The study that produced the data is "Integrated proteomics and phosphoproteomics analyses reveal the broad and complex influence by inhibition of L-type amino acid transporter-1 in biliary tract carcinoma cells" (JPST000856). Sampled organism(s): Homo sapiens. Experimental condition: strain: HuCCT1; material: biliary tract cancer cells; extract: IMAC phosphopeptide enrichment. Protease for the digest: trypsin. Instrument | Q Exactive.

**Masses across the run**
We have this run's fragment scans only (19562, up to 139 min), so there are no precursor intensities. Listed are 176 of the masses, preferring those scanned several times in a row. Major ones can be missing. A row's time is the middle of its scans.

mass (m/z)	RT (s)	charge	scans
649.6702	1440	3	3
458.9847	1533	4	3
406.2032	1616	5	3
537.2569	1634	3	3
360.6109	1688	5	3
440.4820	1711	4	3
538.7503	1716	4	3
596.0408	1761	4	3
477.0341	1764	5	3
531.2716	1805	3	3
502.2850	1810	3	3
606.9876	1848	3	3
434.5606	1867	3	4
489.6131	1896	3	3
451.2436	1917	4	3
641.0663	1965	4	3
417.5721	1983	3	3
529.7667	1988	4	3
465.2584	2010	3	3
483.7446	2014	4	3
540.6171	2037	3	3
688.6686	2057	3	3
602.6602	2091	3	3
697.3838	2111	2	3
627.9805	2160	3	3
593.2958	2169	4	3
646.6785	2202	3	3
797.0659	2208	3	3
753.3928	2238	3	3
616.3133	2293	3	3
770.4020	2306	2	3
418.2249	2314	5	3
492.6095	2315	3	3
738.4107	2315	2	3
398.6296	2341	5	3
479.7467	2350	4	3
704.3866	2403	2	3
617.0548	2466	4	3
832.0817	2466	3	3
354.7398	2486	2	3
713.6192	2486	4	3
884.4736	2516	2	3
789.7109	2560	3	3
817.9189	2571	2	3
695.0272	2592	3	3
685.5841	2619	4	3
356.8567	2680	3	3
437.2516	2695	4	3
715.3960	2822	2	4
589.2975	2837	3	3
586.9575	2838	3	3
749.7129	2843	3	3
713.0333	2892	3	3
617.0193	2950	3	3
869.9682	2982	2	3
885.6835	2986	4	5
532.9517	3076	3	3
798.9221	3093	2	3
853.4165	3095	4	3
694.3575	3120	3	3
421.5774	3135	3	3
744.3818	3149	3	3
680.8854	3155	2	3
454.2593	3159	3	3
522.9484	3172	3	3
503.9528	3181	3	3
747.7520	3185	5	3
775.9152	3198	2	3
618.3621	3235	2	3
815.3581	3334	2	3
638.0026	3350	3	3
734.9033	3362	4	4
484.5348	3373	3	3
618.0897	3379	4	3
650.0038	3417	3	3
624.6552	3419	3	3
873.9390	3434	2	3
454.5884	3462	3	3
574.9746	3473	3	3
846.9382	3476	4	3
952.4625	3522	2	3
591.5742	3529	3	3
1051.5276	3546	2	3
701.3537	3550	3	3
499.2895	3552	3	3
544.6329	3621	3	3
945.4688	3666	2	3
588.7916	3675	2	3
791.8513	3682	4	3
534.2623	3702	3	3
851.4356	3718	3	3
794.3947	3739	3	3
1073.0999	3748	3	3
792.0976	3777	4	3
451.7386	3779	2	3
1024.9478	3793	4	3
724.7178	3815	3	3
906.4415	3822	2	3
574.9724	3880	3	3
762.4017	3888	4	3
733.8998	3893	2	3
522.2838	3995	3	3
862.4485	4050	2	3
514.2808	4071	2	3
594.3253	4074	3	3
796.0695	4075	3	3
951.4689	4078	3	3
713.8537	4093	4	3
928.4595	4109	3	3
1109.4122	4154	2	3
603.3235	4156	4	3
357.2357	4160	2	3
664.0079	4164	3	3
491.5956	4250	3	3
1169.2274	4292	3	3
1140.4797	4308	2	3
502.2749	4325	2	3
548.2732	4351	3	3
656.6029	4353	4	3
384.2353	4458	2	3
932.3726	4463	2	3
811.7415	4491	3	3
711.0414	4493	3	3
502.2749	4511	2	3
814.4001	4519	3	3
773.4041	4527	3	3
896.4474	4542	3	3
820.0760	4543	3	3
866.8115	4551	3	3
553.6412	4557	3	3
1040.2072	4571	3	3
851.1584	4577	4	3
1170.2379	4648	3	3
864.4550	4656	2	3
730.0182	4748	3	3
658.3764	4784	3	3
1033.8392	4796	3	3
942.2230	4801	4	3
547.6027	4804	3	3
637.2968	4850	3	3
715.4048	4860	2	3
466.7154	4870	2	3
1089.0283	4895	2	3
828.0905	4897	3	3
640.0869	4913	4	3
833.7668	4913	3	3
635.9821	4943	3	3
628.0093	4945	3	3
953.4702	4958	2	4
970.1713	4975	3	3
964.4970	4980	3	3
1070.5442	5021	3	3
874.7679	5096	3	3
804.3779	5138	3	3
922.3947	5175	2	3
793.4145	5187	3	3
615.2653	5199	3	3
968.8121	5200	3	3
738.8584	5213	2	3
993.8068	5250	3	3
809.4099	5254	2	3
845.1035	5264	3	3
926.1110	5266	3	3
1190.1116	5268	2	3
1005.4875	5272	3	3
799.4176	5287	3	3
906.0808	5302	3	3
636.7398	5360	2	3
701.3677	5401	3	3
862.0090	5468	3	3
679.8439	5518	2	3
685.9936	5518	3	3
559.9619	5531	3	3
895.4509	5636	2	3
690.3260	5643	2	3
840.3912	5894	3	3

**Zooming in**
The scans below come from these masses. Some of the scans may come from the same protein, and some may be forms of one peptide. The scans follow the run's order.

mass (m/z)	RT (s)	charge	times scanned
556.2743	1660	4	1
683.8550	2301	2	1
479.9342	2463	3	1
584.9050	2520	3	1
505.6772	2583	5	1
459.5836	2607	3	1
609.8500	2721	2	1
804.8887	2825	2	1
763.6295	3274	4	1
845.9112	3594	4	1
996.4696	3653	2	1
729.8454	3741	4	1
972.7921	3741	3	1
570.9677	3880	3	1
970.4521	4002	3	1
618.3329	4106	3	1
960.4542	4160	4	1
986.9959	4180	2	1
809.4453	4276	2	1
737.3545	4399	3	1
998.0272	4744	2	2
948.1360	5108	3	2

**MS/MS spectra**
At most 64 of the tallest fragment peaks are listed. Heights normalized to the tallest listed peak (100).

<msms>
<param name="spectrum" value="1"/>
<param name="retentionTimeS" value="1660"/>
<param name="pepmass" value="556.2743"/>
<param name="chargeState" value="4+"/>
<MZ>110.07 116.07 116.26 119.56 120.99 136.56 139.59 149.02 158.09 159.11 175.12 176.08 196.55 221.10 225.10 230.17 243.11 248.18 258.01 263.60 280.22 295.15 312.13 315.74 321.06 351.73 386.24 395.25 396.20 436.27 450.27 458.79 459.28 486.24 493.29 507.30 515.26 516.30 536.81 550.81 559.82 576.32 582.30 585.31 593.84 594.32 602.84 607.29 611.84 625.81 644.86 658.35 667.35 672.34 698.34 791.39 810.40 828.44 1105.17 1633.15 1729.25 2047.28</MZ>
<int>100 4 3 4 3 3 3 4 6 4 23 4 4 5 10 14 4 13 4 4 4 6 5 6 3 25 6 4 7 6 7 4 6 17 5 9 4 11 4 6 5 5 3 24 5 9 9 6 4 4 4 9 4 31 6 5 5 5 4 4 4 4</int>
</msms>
Labelled peaks: 110.07 imm. H | 158.09 y1-NH3 | 175.12 y1 | 225.10 internal HS | 230.17 whole tag | 243.11 internal QN | 295.15 y2-NH3 | 312.13 internal SSH | 351.73 b2²⁺ | 386.24 b3-H2O²⁺ | 395.25 b3²⁺ | 396.20 y7-H2O²⁺ | 450.27 b4-H2O²⁺ | 459.28 b4²⁺ | 486.24 y4 | 507.30 b5-H2O²⁺ | 516.30 b5²⁺ | 550.81 b6-H2O²⁺ | 559.82 b6²⁺ | 585.31 y5 | 594.32 b7-H3PO4²⁺ | 658.35 b8-H3PO4²⁺ | 672.34 y6 | 698.34 b8-H2O²⁺ | 791.39 y7-H2O
Putative peptide: [TMT6plex]-K[TMT6plex]DSQNSS[Phospho]QHSVSSHR, probability 40%; [TMT6plex]-K[TMT6plex]DS[Phospho]QNSSQHSVSSHR, probability 35%; [TMT6plex]-K[TMT6plex]DSQNS[Phospho]SQHSVSSHR, probability 20%
From: Membrane-associated guanylate kinase, WW and PDZ domain-containing protein 1 (MAGI1, Q96QZ7)

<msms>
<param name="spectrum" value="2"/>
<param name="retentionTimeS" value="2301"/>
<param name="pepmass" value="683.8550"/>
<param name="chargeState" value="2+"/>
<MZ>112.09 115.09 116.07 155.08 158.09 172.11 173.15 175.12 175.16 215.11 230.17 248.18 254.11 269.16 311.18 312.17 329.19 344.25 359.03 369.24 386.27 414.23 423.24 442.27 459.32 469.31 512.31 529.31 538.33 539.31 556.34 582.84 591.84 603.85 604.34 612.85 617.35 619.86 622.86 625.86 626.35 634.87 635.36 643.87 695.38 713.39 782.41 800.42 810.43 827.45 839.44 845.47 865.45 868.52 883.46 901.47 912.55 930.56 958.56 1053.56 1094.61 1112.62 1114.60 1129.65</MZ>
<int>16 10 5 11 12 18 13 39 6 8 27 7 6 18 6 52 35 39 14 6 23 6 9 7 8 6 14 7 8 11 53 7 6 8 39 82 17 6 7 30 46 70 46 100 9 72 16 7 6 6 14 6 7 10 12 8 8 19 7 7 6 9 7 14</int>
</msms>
Labelled peaks: 112.09 imm. R-NH3 | 158.09 y1-NH3 | 175.12 y1 | 215.11 y2-NH3 | 230.17 whole tag | 311.18 y3-H2O | 312.17 y3-NH3 | 329.19 y3 | 386.27 b1 | 414.23 b6-H3PO4²⁺ | 442.27 y4 | 459.32 a2 | 469.31 b2-H2O | 529.31 y5 | 556.34 b3-H3PO4 | 634.87 precursor-H3PO4²⁺ | 695.38 y7-H2O | 713.39 y7 | 782.41 y8-H3PO4 | 827.45 b6-H3PO4 | 883.46 y9-H3PO4 | 1094.61 b9-H3PO4
Putative peptide: [TMT6plex]-RTS[Phospho]PSSLPGR, probability 90%; [TMT6plex]-RT[Phospho]SPSSLPGR, probability 10%
From: Transmembrane protein 201 (TMEM201, Q5SNT2)

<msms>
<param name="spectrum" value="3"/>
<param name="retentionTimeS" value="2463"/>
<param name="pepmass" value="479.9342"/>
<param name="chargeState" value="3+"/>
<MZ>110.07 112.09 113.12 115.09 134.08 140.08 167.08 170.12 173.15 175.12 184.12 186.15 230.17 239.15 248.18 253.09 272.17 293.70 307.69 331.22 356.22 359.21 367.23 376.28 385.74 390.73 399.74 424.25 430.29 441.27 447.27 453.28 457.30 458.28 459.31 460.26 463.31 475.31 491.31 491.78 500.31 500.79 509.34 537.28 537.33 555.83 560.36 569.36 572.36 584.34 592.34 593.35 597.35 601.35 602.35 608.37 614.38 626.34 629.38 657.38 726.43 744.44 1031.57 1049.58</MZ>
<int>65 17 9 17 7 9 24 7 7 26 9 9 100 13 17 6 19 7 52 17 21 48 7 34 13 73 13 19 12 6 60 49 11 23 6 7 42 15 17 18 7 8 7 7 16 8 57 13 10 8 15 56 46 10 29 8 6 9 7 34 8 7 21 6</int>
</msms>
Labelled peaks: 112.09 imm. R-NH3 | 230.17 whole tag | 272.17 y3-NH3²⁺ | 307.69 b3²⁺ | 331.22 a1 | 356.22 b4²⁺ | 359.21 b1 | 376.28 y1 | 390.73 b5-H3PO4²⁺ | 430.29 a2 | 447.27 precursor-H3PO4³⁺ | 458.28 b2 | 463.31 y2 | 491.31 y7-H3PO4²⁺ | 560.36 y3 | 597.35 b3-NH3 | 614.38 b3 | 629.38 y4-H3PO4 | 726.43 y5-H3PO4
Putative peptide: [TMT6plex]-EVRPS[Phospho]PSK[TMT6plex], probability 99%
From: Protein Jumonji (JARID2, Q92833)

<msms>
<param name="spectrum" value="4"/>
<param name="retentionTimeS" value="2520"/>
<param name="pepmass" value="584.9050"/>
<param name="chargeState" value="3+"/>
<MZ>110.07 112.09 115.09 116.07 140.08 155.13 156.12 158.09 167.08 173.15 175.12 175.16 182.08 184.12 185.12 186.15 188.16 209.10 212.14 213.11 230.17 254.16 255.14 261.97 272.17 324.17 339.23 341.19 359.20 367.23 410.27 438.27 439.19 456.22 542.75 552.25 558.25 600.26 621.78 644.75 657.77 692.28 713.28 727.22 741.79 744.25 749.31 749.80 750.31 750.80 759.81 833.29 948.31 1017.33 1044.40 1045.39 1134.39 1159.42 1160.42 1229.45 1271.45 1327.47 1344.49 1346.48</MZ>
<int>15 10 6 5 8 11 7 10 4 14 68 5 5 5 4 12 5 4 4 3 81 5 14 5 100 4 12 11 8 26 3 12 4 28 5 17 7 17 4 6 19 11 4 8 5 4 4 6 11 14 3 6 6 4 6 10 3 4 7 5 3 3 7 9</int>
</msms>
Labelled peaks: no ion series assigned
Putative peptide: unidentified

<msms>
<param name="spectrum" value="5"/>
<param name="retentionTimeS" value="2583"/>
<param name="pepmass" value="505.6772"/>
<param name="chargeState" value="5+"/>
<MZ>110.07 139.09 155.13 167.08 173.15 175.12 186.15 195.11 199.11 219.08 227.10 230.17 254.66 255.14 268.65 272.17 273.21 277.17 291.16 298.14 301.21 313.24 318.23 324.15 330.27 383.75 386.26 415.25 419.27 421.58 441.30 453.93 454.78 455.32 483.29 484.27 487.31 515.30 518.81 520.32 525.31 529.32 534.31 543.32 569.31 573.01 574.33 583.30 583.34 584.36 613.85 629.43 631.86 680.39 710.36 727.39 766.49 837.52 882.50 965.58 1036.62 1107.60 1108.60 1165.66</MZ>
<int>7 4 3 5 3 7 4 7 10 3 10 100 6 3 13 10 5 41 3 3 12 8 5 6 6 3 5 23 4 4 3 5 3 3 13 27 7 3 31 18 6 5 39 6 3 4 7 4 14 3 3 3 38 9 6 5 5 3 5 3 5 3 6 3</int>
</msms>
Labelled peaks: 110.07 imm. H | 175.12 y1 | 195.11 internal PP | 199.11 internal PE-CO | 227.10 internal PE | 230.17 whole tag | 255.14 y2-NH3 | 272.17 y2 | 273.21 a1 | 298.14 internal PEA | 301.21 b1 | 324.15 internal PPE | 383.75 y4²⁺ | 415.25 b2 | 419.27 y5²⁺ | 421.58 y10³⁺ | 453.93 y11³⁺ | 454.78 y6²⁺ | 455.32 internal K[TMT6plex]P | 483.29 y7²⁺ | 484.27 b3-H3PO4 | 487.31 internal EK[TMT6plex] | 518.81 y8²⁺ | 534.31 b6-H3PO4²⁺ | 573.01 y12³⁺ | 574.33 y9-H2O²⁺ | 583.30 b6²⁺ | 583.34 y9²⁺ | 629.43 y3 | 631.86 y10²⁺ | 680.39 y11²⁺ | 710.36 b5-H3PO4 | 766.49 y4 | 837.52 y5 | 965.58 y7 | 1036.62 y8 | 1165.66 y9
Putative peptide: [TMT6plex]-ANS[Phospho]PEK[TMT6plex]PPEAGAAHK[TMT6plex]PR, probability 99%
From: Leucine-rich repeat and WD repeat-containing protein 1 (LRWD1, Q9UFC0)

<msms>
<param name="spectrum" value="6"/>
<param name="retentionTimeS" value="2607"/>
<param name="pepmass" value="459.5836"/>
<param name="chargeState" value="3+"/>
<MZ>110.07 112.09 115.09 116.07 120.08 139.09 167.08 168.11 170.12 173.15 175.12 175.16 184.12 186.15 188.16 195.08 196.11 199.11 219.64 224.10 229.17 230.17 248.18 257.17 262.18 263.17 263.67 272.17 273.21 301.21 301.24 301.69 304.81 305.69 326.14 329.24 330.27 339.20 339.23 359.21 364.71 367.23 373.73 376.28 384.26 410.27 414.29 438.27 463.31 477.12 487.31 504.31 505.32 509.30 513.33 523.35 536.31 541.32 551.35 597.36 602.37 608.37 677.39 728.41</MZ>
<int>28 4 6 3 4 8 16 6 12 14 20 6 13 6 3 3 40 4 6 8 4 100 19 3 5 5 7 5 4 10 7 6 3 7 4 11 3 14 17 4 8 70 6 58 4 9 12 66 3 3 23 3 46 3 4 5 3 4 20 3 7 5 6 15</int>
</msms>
Labelled peaks: 110.07 imm. H | 184.12 b1²⁺ | 219.64 b2²⁺ | 230.17 whole tag | 301.69 y3²⁺ | 339.20 b5-H3PO4²⁺ | 339.23 a1 | 364.71 y5-H3PO4²⁺ | 367.23 b1 | 376.28 y1 | 410.27 a2 | 438.27 b2 | 487.31 y2-H2O | 505.32 y2 | 523.35 a3 | 551.35 b3 | 602.37 y3 | 608.37 b4 | 677.39 b5-H3PO4 | 728.41 y5-H3PO4
Putative peptide: [TMT6plex]-HALGS[Phospho]PEK[TMT6plex], probability 99%
From: TBC1 domain family member 10A (TBC1D10A, Q9BXI6)

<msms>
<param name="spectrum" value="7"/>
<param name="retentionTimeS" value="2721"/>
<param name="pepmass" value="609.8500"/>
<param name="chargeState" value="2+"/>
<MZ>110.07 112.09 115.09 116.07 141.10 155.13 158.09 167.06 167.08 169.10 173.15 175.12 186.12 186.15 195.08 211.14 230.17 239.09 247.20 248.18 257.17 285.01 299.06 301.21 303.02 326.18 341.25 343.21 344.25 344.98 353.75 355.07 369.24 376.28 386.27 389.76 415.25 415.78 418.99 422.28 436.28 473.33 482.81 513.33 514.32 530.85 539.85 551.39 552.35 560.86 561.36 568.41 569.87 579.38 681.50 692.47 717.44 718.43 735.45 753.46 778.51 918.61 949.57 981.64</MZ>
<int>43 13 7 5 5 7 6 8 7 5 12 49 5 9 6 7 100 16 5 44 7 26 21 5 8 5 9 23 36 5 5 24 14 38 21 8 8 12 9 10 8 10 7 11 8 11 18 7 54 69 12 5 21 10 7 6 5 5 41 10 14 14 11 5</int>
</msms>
Labelled peaks: 112.09 imm. R-NH3 | 158.09 y1-NH3 | 175.12 y1 | 230.17 whole tag | 326.18 y3-NH3 | 343.21 y3 | 386.27 b1 | 389.76 b5-H3PO4²⁺ | 560.86 precursor-H3PO4²⁺ | 568.41 a3 | 579.38 b3-NH3 | 692.47 b4-NH3 | 735.45 y7-H3PO4 | 778.51 b5-H3PO4
Putative peptide: [TMT6plex]-RPLIS[Phospho]PAR, probability 90%
From: Transmembrane protein 201 (TMEM201, Q5SNT2)

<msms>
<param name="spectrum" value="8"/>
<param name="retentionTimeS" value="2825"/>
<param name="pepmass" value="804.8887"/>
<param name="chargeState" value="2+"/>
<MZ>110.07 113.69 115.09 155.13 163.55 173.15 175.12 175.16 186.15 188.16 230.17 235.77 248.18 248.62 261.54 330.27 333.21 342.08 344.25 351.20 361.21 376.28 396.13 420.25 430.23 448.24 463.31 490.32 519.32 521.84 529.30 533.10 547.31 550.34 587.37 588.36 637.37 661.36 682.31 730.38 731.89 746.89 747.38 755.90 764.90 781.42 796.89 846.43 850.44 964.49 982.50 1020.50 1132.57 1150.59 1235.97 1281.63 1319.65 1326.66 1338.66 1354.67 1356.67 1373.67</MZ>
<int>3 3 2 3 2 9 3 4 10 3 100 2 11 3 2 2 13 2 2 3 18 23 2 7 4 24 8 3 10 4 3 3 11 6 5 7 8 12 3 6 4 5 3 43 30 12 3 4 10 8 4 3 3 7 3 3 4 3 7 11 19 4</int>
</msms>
Labelled peaks: 230.17 whole tag | 333.21 a1 | 361.21 b1 | 376.28 y1 | 420.25 a2 | 430.23 b2-H2O | 448.24 b2 | 463.31 y2 | 519.32 a3 | 529.30 b3-H2O | 547.31 b3 | 550.34 y3 | 637.37 y4 | 661.36 b4 | 730.38 b5-H3PO4 | 755.90 precursor-H3PO4²⁺ | 781.42 y6 | 850.44 y7-H3PO4 | 964.49 y8-H3PO4 | 1150.59 y10-H3PO4
Putative peptide: [TMT6plex]-MSVNS[Phospho]GSSSSK[TMT6plex], probability 98%
From: Cohesin subunit SA-1 (STAG1, Q8WVM7)

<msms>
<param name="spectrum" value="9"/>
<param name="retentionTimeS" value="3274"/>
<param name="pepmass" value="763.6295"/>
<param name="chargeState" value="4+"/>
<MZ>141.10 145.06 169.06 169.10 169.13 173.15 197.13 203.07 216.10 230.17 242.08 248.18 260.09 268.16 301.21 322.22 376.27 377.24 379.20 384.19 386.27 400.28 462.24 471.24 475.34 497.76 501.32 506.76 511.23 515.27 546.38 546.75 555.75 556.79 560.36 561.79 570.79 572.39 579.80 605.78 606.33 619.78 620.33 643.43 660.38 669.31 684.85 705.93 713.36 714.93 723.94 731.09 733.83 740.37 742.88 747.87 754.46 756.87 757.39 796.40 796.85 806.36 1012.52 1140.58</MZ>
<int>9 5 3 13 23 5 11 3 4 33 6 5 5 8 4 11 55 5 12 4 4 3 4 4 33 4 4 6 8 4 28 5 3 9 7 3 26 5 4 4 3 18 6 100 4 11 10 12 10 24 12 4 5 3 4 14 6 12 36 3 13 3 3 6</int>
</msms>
Labelled peaks: 141.10 internal PA-CO | 145.06 internal GS | 169.10 internal PA | 169.13 internal PV-CO | 197.13 internal PV | 203.07 internal SD | 216.10 internal SQ | 230.17 whole tag | 242.08 internal GSD-H2O | 260.09 internal GSD | 268.16 internal PVA | 322.22 y4²⁺ | 376.27 y1 | 379.20 b5-H3PO4²⁺ | 384.19 internal PSAQ | 386.27 b1 | 471.24 b7-H3PO4²⁺ | 475.34 y2 | 506.76 b8-H3PO4²⁺ | 511.23 b7-H2O²⁺ | 546.38 y3 | 546.75 b8-H2O²⁺ | 555.75 b8²⁺ | 570.79 b9-H3PO4²⁺ | 619.78 b9²⁺ | 620.33 b10-H3PO4²⁺ | 643.43 y4 | 669.31 b10²⁺ | 684.85 b11-H3PO4²⁺ | 713.36 b12-H3PO4²⁺ | 733.83 b11²⁺ | 754.46 y5-NH3 | 756.87 b13-H3PO4²⁺ | 757.39 b5-H3PO4 | 796.85 b13-H2O²⁺ | 1012.52 b8-H3PO4 | 1140.58 b9-H3PO4
Putative peptide: [TMT6plex]-RAC[Carbamidomethyl]AS[Phospho]PSAQVEGSPVAGSDGSQPAVK[TMT6plex], probability 98%
From: Leucine-rich repeat and WD repeat-containing protein 1 (LRWD1, Q9UFC0)

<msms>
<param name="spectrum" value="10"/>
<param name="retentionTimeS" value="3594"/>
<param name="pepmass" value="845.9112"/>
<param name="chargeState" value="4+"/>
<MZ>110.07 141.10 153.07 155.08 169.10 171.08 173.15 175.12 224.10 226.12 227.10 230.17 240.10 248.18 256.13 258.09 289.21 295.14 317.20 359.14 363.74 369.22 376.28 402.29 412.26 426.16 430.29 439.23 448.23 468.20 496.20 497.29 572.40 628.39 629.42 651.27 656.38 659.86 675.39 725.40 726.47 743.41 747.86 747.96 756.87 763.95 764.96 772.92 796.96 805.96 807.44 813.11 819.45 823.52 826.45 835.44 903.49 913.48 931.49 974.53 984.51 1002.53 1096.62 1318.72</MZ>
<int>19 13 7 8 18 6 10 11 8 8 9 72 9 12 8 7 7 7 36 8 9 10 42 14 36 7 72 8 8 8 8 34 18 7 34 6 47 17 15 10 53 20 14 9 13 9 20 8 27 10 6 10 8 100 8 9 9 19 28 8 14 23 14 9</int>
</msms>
Labelled peaks: 110.07 imm. H | 141.10 internal AP-CO | 155.08 internal GP | 169.10 internal AP | 226.12 internal PQ | 227.10 internal PE | 230.17 whole tag | 256.13 internal SAP | 258.09 internal PC[Carbamidomethyl] | 289.21 a1 | 317.20 b1 | 359.14 internal PC[Carbamidomethyl]T | 363.74 y5²⁺ | 376.28 y1 | 402.29 a2 | 412.26 y6²⁺ | 430.29 b2 | 496.20 internal PC[Carbamidomethyl]TH | 572.40 y3 | 628.39 a4 | 629.42 y4 | 656.38 b4 | 659.86 y10²⁺ | 725.40 b5-H2O | 726.47 y5 | 743.41 b5 | 823.52 y6 | 826.45 b6-H2O | 835.44 y14-H3PO4²⁺ | 903.49 a7 | 913.48 b7-H2O | 931.49 b7 | 974.53 a8 | 984.51 b8-H2O | 1002.53 b8 | 1318.72 y10
Putative peptide: [TMT6plex]-SLPESTSAPASGPSDGS[Phospho]PQPC[Carbamidomethyl]THPPGPVK[TMT6plex], probability 85%; other, probability 15%
From: NF-kappa-B inhibitor epsilon (NFKBIE, O00221)

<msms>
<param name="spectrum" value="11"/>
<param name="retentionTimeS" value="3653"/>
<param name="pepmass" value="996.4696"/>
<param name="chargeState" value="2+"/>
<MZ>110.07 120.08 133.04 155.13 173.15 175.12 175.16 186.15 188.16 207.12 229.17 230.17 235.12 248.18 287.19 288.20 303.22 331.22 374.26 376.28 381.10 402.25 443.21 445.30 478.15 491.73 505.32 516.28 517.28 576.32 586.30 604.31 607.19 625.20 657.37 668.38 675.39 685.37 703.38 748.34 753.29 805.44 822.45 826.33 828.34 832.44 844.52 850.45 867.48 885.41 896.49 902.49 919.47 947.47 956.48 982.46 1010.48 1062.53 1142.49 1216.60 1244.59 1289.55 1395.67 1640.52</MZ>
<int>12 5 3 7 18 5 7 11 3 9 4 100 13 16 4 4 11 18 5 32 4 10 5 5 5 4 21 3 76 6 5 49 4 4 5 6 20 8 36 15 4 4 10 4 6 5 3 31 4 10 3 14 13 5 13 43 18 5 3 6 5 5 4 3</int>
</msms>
Labelled peaks: 110.07 imm. H | 120.08 imm. F | 133.04 imm. C(cam) | 207.12 internal PH-CO | 230.17 whole tag | 235.12 internal PH | 303.22 a1 | 331.22 b1 | 374.26 a2 | 376.28 y1 | 381.10 internal HY[Phospho] | 402.25 b2 | 478.15 internal PHY[Phospho] | 505.32 y2 | 517.28 b3 | 576.32 a4 | 586.30 b4-H2O | 604.31 b4 | 607.19 internal PHY[Phospho]E | 675.39 a5 | 685.37 b5-H2O | 703.38 b5 | 748.34 y3 | 822.45 a6 | 832.44 b6-H2O | 850.45 b6 | 885.41 y4 | 947.47 precursor-H3PO4²⁺ | 982.46 y5 | 1010.48 b7 | 1142.49 y6 | 1216.60 a9 | 1244.59 b9 | 1289.55 y7
Putative peptide: [TMT6plex]-TADSVFC[Carbamidomethyl]PHY[Phospho]EK[TMT6plex], probability 99%
From: Ephrin-B2 (EFNB2, P52799)

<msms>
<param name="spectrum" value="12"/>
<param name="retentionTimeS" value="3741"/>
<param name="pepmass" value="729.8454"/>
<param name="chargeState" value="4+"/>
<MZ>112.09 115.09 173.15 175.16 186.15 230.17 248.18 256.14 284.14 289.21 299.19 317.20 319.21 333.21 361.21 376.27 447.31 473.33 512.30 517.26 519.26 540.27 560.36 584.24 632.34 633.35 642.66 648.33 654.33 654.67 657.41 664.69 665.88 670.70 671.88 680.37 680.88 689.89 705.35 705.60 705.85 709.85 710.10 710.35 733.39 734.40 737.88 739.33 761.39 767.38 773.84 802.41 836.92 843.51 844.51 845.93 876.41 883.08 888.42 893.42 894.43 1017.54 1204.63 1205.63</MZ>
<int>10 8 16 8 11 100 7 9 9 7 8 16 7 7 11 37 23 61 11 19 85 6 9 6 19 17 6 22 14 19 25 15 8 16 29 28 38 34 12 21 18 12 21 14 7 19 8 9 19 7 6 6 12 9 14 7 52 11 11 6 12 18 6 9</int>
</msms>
Labelled peaks: 112.09 imm. R-NH3 | 230.17 whole tag | 289.21 a1 | 317.20 b1 | 376.27 y1 | 473.33 y2 | 519.26 b3 | 632.34 b4 | 633.35 y3 | 680.37 y9²⁺ | 705.35 precursor-H3PO4⁴⁺ | 705.60 precursor-H3PO4⁴⁺ iso1 | 705.85 precursor-H3PO4⁴⁺ iso2 | 733.39 a5 | 734.40 y4 | 737.88 y10²⁺ | 761.39 b5 | 773.84 b12-H3PO4²⁺ | 802.41 y11²⁺ | 836.92 y12-H3PO4²⁺ | 876.41 b6 | 1017.54 y6
Putative peptide: [TMT6plex]-SSDLEDNRS[Phospho]EDSVRPWTC[Carbamidomethyl]PK[TMT6plex], probability 90%; [TMT6plex]-SSDLEDNRSEDS[Phospho]VRPWTC[Carbamidomethyl]PK[TMT6plex], probability 5%
From: Signal-induced proliferation-associated 1-like protein 1 (SIPA1L1, O43166)

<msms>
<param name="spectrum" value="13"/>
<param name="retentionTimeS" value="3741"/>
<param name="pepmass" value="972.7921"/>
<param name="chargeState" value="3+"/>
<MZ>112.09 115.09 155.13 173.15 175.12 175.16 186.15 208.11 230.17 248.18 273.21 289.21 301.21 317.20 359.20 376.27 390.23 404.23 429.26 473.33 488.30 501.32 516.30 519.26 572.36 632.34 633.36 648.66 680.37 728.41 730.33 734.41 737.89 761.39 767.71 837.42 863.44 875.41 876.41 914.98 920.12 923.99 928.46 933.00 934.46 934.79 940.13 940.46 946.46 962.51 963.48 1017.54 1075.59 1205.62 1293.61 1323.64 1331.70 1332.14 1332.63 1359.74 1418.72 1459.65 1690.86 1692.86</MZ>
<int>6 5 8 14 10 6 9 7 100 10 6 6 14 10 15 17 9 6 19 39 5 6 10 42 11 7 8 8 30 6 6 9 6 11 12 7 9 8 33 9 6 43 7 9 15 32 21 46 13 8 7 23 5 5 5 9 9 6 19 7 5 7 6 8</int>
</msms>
Same neutral mass as scan 12, at another charge and at about the same time. Recurring here: that scan's b6, y1, y2, y3, y4, y6, y9²⁺ and y10²⁺.
Labelled peaks: 112.09 imm. R-NH3 | 230.17 whole tag | 289.21 a1 | 317.20 b1 | 376.27 y1 | 404.23 b2 | 473.33 y2 | 519.26 b3 | 632.34 b4 | 633.36 y3 | 680.37 y9²⁺ | 730.33 b11-H3PO4²⁺ | 734.41 y4 | 737.89 y10²⁺ | 761.39 b5 | 876.41 b6 | 914.98 y13-H3PO4²⁺ | 940.13 precursor-H3PO4³⁺ | 940.46 precursor-H3PO4³⁺ iso1 | 1017.54 y6 | 1359.74 y9 | 1459.65 b11-H3PO4
Putative peptide: [TMT6plex]-SSDLEDNRS[Phospho]EDSVRPWTC[Carbamidomethyl]PK[TMT6plex], probability 99%
From: Signal-induced proliferation-associated 1-like protein 1 (SIPA1L1, O43166)

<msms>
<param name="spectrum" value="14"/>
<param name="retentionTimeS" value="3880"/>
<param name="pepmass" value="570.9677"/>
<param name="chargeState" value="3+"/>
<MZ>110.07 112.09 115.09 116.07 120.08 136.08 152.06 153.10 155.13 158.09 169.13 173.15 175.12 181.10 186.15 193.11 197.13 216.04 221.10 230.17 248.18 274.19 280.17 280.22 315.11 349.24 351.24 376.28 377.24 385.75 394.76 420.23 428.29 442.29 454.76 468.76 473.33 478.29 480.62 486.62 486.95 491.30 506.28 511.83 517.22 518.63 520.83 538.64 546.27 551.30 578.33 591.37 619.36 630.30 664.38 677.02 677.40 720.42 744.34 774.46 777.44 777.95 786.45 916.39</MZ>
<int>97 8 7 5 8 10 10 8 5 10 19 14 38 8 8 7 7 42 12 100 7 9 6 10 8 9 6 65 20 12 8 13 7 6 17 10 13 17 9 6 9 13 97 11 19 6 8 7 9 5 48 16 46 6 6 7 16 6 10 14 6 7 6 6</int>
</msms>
Labelled peaks: 110.07 imm. H | 120.08 imm. F | 169.13 internal PV-CO | 197.13 internal PV | 230.17 whole tag | 349.24 a1 | 376.28 y1 | 377.24 b1 | 420.23 b5-H3PO4²⁺ | 468.76 b6-H3PO4²⁺ | 478.29 a2 | 491.30 y2 | 506.28 b2 | 578.33 y3 | 591.37 a3 | 619.36 b3 | 677.40 y4 | 774.46 y5
Putative peptide: [TMT6plex]-FEIHT[Phospho]PVSDK[TMT6plex], probability 99%
From: Transcription termination factor 1 (TTF1, Q15361)

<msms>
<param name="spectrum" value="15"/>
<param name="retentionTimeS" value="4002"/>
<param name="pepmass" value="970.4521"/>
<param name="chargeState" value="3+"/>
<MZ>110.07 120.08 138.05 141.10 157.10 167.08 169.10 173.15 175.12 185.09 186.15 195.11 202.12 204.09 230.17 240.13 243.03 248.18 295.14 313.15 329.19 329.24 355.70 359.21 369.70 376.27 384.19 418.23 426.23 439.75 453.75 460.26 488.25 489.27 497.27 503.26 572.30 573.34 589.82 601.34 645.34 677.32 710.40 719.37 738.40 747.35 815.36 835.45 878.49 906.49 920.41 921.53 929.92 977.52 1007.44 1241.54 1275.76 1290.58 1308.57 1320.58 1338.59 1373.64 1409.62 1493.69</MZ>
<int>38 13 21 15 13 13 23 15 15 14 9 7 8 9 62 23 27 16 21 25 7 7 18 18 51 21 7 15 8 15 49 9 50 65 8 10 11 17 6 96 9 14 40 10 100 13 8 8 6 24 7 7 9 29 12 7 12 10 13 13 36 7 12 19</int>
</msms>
Labelled peaks: 110.07 imm. H | 120.08 imm. F | 141.10 internal PA-CO | 157.10 internal PS-CO | 167.08 internal PS-H2O | 169.10 internal PA | 175.12 y1 | 185.09 internal PS | 230.17 whole tag | 240.13 internal PAA | 295.14 internal PSQ-H2O | 313.15 internal PSQ | 329.19 y3 | 359.21 b1 | 369.70 b4²⁺ | 384.19 internal APSQ | 418.23 b5²⁺ | 426.23 internal PSQL | 453.75 b6²⁺ | 460.26 a2 | 488.25 b2 | 489.27 b7²⁺ | 497.27 internal PSQLA | 572.30 b9-H2O²⁺ | 573.34 a3 | 601.34 b3 | 645.34 b10²⁺ | 677.32 y7 | 710.40 a4 | 738.40 b4 | 835.45 b5 | 878.49 a6 | 906.49 b6 | 920.41 y10-H3PO4 | 977.52 b7 | 1007.44 y11-H3PO4 | 1241.54 y13-H3PO4 | 1338.59 y14-H3PO4 | 1409.62 y15-H3PO4
Putative peptide: [TMT6plex]-EELHPAAPSQLAPSFSSSS[Phospho]SSSSGPR, probability 40%; [TMT6plex]-EELHPAAPSQLAPSFSSS[Phospho]SSSSSGPR, probability 25%; [TMT6plex]-EELHPAAPSQLAPSFSS[Phospho]SSSSSSGPR, probability 20%; [TMT6plex]-EELHPAAPSQLAPSFS[Phospho]SSSSSSSGPR, probability 5%
From: Signal-induced proliferation-associated 1-like protein 1 (SIPA1L1, O43166)

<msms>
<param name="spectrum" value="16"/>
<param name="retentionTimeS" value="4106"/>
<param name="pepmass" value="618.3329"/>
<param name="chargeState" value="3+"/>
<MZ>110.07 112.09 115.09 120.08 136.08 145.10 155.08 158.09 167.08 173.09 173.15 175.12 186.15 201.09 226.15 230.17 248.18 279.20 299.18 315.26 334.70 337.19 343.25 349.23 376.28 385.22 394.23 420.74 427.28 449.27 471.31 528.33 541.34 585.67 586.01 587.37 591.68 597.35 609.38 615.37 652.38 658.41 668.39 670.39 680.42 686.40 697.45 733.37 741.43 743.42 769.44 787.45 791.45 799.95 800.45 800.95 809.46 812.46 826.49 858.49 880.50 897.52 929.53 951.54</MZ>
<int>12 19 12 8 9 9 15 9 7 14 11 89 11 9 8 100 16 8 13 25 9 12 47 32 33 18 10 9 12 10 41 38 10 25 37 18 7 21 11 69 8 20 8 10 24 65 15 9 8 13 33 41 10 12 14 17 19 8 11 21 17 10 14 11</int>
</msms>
Labelled peaks: 112.09 imm. R-NH3 | 145.10 internal AT-CO | 155.08 internal AT-H2O | 158.09 y1-NH3 | 173.09 internal AT | 175.12 y1 | 201.09 internal AE | 230.17 whole tag | 279.20 y4²⁺ | 315.26 a1 | 343.25 b1 | 349.23 y6-H3PO4²⁺ | 427.28 y3-NH3 | 449.27 y8-H3PO4²⁺ | 471.31 b2 | 528.33 b3 | 585.67 precursor-H3PO4³⁺ | 586.01 precursor-H3PO4³⁺ iso1 | 587.37 a4 | 597.35 b4-H2O | 615.37 b4 | 658.41 a5 | 668.39 b5-H2O | 686.40 b5 | 697.45 y6-H3PO4 | 769.44 b6-H2O | 787.45 b6 | 826.49 y7-H3PO4 | 858.49 b7 | 897.52 y8-H3PO4 | 929.53 b8
Putative peptide: [TMT6plex]-LQGSATAAEAS[Phospho]LLRR, probability 99%
From: Lck-interacting transmembrane adapter 1 (LIME1, Q9H400)

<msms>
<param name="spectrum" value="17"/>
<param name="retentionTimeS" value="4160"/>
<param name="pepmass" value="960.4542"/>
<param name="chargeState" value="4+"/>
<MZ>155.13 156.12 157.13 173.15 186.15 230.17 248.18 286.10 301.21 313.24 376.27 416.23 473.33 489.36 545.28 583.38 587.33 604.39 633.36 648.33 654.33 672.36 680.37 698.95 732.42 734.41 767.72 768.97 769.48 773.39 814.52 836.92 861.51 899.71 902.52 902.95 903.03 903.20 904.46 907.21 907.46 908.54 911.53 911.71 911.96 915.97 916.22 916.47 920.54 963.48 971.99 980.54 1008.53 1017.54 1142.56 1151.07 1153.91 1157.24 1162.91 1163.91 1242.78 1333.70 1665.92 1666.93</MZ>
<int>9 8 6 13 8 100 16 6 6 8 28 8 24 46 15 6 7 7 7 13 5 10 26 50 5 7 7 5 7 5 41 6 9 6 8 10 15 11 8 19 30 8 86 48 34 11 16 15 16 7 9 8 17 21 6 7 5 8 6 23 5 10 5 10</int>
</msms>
Labelled peaks: 230.17 whole tag | 376.27 y1 | 416.23 b2 | 473.33 y2 | 545.28 b3 | 633.36 y3 | 672.36 b9-H3PO4²⁺ | 680.37 y9²⁺ | 734.41 y4 | 836.92 y12-H3PO4²⁺ | 971.99 y14-H3PO4²⁺ | 1017.54 y6
Putative peptide: [TMT6plex]-GEELGK[TMT6plex]S[Phospho]SDLEDNRS[Phospho]EDSVRPWTC[Carbamidomethyl]PK[TMT6plex], probability 45%; [TMT6plex]-GEELGK[TMT6plex]SS[Phospho]DLEDNRS[Phospho]EDSVRPWTC[Carbamidomethyl]PK[TMT6plex], probability 40%; other, probability 15%
From: Signal-induced proliferation-associated 1-like protein 1 (SIPA1L1, O43166)

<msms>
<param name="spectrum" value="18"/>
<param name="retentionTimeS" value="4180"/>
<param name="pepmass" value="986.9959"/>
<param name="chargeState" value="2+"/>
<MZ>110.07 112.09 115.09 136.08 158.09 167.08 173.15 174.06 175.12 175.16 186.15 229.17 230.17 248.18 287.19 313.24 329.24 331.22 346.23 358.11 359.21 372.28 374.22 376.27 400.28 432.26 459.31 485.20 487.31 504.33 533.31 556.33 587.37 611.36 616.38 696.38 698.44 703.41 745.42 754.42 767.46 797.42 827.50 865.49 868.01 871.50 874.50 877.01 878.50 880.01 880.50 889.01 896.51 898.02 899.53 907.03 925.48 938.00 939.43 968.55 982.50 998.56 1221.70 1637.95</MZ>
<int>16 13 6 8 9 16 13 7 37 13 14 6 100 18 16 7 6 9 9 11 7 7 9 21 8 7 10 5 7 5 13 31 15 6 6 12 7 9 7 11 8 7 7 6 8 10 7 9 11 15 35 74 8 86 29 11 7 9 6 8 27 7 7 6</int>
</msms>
Labelled peaks: 112.09 imm. R-NH3 | 158.09 y1-NH3 | 175.12 y1 | 230.17 whole tag | 287.19 b1 | 346.23 a2 | 374.22 b2 | 459.31 a3 | 487.31 b3 | 556.33 b4-H3PO4 | 611.36 y11-H3PO4²⁺ | 616.38 y5 | 703.41 y6 | 899.53 y8 | 938.00 precursor-H3PO4²⁺ | 968.55 y9-H3PO4 | 1221.70 y11-H3PO4
Putative peptide: [TMT6plex]-GSLS[Phospho]PRS[Phospho]PVSSLQIR, probability 98%
From: Protein AF-10 (MLLT10, P55197)

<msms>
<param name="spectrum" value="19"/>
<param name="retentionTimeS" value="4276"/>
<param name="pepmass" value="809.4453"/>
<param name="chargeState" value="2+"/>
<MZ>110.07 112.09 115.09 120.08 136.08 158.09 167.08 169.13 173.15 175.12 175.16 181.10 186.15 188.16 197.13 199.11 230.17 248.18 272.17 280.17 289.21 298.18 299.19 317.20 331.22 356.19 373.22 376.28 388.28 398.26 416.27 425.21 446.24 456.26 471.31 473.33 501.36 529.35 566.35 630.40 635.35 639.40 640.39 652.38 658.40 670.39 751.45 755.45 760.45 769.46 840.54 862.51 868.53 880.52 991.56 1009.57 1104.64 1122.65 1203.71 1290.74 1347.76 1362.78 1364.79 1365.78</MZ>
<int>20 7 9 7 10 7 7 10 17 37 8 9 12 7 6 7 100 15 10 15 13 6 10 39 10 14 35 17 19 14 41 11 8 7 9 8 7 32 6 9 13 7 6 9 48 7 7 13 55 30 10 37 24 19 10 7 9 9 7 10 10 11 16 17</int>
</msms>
Labelled peaks: 112.09 imm. R-NH3 | 158.09 y1-NH3 | 169.13 internal PV-CO | 175.12 y1 | 181.10 internal PT-H2O | 197.13 internal PV | 199.11 internal PT | 230.17 whole tag | 289.21 a1 | 317.20 b1 | 356.19 y3-NH3 | 373.22 y3 | 388.28 a2 | 398.26 b2-H2O | 416.27 b2 | 456.26 y4-H3PO4 | 501.36 a3 | 529.35 b3 | 630.40 a4 | 640.39 b4-H2O | 652.38 y6-H3PO4 | 658.40 b4 | 755.45 b5 | 760.45 precursor-H3PO4²⁺ | 840.54 a6 | 862.51 y8-H3PO4 | 868.53 b6 | 991.56 y9-H3PO4 | 1104.64 y10-H3PO4 | 1203.71 y11-H3PO4
Putative peptide: [TMT6plex]-SVIEPLPVT[Phospho]PTR, probability 99%
From: Serine/threonine-protein kinase PAK 1 (PAK1, Q13153)

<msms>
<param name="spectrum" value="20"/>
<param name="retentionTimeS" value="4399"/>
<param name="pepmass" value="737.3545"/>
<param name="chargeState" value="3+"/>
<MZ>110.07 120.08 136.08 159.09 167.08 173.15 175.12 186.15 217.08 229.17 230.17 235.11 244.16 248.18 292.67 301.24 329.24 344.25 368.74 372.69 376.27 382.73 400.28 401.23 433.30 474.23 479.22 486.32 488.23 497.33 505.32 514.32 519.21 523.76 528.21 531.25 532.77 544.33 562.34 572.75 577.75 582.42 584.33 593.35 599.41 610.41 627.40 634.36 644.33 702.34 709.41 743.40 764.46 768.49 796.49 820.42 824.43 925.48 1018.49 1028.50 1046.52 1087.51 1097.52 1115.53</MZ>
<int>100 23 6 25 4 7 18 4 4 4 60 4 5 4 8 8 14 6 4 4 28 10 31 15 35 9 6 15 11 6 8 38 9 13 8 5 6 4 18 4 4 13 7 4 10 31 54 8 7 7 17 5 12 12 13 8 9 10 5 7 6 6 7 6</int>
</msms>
Labelled peaks: 120.08 imm. F | 230.17 whole tag | 292.67 b3-H3PO4²⁺ | 372.69 b4-H3PO4²⁺ | 376.27 y1 | 433.30 y2 | 488.23 b7-H3PO4²⁺ | 528.21 b7-H2O²⁺ | 544.33 y3-H2O | 562.34 y3 | 577.75 b8-H2O²⁺ | 584.33 b3-H3PO4 | 702.34 b11-H3PO4²⁺ | 709.41 y4 | 824.43 y5 | 925.48 y6
Putative peptide: [TMT6plex]-RES[Phospho]C[Carbamidomethyl]GSSVLTDFEGK[TMT6plex], probability 90%
From: Zinc finger protein 185 (ZNF185, O15231)

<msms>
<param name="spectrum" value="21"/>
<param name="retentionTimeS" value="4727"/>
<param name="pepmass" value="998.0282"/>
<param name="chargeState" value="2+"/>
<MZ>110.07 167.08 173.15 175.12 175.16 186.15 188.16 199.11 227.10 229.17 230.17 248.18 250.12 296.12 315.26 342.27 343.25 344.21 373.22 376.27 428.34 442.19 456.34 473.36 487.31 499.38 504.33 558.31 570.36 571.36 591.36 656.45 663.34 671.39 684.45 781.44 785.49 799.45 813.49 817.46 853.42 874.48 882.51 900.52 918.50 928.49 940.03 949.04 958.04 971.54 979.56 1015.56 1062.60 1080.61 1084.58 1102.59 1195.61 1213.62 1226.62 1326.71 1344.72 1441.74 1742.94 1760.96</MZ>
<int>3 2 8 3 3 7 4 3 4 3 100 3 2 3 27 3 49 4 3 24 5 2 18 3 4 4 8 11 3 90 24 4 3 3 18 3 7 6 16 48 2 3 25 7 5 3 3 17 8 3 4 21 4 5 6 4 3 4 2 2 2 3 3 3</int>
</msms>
Labelled peaks: 199.11 internal PT | 227.10 internal PE | 230.17 whole tag | 315.26 a1 | 343.25 b1 | 376.27 y1 | 428.34 a2 | 442.19 internal PESQ | 456.34 b2 | 487.31 y2-NH3 | 504.33 y2 | 571.36 b3 | 591.36 y3 | 656.45 a4 | 684.45 b4 | 785.49 a5 | 799.45 y5-H2O | 813.49 b5 | 817.46 y5 | 882.51 b6-H3PO4 | 918.50 y6 | 949.04 precursor-H3PO4²⁺ | 979.56 b7-H3PO4 | 1015.56 y7 | 1080.61 b8-H3PO4 | 1084.58 y8-H3PO4 | 1213.62 y9-H3PO4 | 1326.71 y10-H3PO4 | 1441.74 y11-H3PO4
Putative peptide: [TMT6plex]-LIDLES[Phospho]PTPESQK[TMT6plex], probability 98%
From: Signal-induced proliferation-associated 1-like protein 1 (SIPA1L1, O43166)

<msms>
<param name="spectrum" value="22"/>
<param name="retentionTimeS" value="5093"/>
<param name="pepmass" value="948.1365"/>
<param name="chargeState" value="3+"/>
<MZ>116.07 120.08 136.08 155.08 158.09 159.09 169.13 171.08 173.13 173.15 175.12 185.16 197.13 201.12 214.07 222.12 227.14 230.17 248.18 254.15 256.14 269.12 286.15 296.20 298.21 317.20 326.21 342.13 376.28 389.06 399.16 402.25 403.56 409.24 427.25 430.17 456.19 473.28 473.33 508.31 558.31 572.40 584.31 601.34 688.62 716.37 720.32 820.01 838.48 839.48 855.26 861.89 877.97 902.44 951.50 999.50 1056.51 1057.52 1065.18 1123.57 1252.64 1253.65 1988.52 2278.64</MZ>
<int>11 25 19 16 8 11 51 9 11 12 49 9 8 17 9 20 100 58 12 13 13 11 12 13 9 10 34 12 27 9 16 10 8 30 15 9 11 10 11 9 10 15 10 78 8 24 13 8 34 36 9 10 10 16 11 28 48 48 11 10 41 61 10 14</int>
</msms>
Labelled peaks: 155.08 internal PG | 158.09 y1-NH3 | 159.09 imm. W | 169.13 internal PV-CO | 173.13 internal VT-CO | 175.12 y1 | 197.13 internal PV | 201.12 internal VT | 227.14 b2 | 254.15 internal PVG | 286.15 y2-NH3 | 298.21 a3 | 326.21 b3 | 399.16 internal PWD | 402.25 y3 | 409.24 b4-H2O | 427.25 b4 | 430.17 internal WDQ | 456.19 internal GPWD | 473.28 y4 | 508.31 b5-H2O | 584.31 y5-NH3 | 601.34 y5 | 716.37 y6 | 838.48 b8-H3PO4 | 839.48 b8-H3PO4 iso1 | 902.44 y7 | 999.50 y8 | 1056.51 y9 | 1057.52 y9 iso1 | 1252.64 y11 | 1253.65 y11 iso1
Putative peptide: [Acetyl]-ALVTVSRS[Phospho]PPGSGASTPVGPWDQAVQR, probability 75%; [Acetyl]-ALVTVS[Phospho]RSPPGSGASTPVGPWDQAVQR, probability 10%; [Acetyl]-ALVTVSRSPPGSGAST[Phospho]PVGPWDQAVQR, probability 10%
From: Protein phosphatase Slingshot homolog 3 (SSH3, Q8TE77)

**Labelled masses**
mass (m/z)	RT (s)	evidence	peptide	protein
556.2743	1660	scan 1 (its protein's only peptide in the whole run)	[TMT6plex]-K[TMT6plex]DSQNSS[Phospho]QHSVSSHR (site uncertain)	MAGI1 (rests on one peptide)
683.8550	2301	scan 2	[TMT6plex]-RTS[Phospho]PSSLPGR (site uncertain)	TMEM201
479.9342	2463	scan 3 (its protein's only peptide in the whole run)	[TMT6plex]-EVRPS[Phospho]PSK[TMT6plex]	JARID2 (rests on one peptide)
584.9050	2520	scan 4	unassigned	-
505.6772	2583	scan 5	[TMT6plex]-ANS[Phospho]PEK[TMT6plex]PPEAGAAHK[TMT6plex]PR	LRWD1
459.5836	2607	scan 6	[TMT6plex]-HALGS[Phospho]PEK[TMT6plex]	TBC1D10A
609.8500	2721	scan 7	[TMT6plex]-RPLIS[Phospho]PAR	TMEM201
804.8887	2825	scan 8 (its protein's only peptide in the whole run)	[TMT6plex]-MSVNS[Phospho]GSSSSK[TMT6plex]	STAG1 (rests on one peptide)
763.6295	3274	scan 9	[TMT6plex]-RAC[Carbamidomethyl]AS[Phospho]PSAQVEGSPVAGSDGSQPAVK[TMT6plex]	LRWD1
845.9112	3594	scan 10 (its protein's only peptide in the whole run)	[TMT6plex]-SLPESTSAPASGPSDGS[Phospho]PQPC[Carbamidomethyl]THPPGPVK[TMT6plex]	NFKBIE (rests on one peptide)
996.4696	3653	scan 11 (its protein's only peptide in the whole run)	[TMT6plex]-TADSVFC[Carbamidomethyl]PHY[Phospho]EK[TMT6plex]	EFNB2 (rests on one peptide)
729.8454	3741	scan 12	[TMT6plex]-SSDLEDNRS[Phospho]EDSVRPWTC[Carbamidomethyl]PK[TMT6plex] (site uncertain)	SIPA1L1
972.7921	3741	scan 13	[TMT6plex]-SSDLEDNRS[Phospho]EDSVRPWTC[Carbamidomethyl]PK[TMT6plex]	SIPA1L1
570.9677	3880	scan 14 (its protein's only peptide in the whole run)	[TMT6plex]-FEIHT[Phospho]PVSDK[TMT6plex]	TTF1 (rests on one peptide)
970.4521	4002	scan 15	[TMT6plex]-EELHPAAPSQLAPSFSSSS[Phospho]SSSSGPR (site uncertain)	SIPA1L1
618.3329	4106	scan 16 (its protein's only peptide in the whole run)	[TMT6plex]-LQGSATAAEAS[Phospho]LLRR	LIME1 (rests on one peptide)
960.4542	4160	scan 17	[TMT6plex]-GEELGK[TMT6plex]S[Phospho]SDLEDNRS[Phospho]EDSVRPWTC[Carbamidomethyl]PK[TMT6plex] (site uncertain)	SIPA1L1
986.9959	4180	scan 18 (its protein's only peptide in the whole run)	[TMT6plex]-GSLS[Phospho]PRS[Phospho]PVSSLQIR	MLLT10 (rests on one peptide)
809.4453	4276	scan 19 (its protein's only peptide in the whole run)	[TMT6plex]-SVIEPLPVT[Phospho]PTR	PAK1 (rests on one peptide)
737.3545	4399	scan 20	[TMT6plex]-RES[Phospho]C[Carbamidomethyl]GSSVLTDFEGK[TMT6plex]	ZNF185
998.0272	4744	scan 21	[TMT6plex]-LIDLES[Phospho]PTPESQK[TMT6plex]	SIPA1L1
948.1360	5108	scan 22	[Acetyl]-ALVTVSRS[Phospho]PPGSGASTPVGPWDQAVQR (site uncertain)	SSH3

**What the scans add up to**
- Scans 2 and 7: 2 peptides of Transmembrane protein 201 (TMEM201, Q5SNT2). These scans cover residues 439-448 and 525-532 of its 666 residues.
- Scans 5 and 9: 2 peptides of Leucine-rich repeat and WD repeat-containing protein 1 (LRWD1, Q9UFC0). These scans cover residues 210-226 and 247-272 of its 647 residues.
- Scans 12, 13, 15, 17 and 21: 4 peptides of Signal-induced proliferation-associated 1-like protein 1 (SIPA1L1, O43166). These scans cover residues 304-329, 1446-1471 and 1544-1556 of its 1804 residues.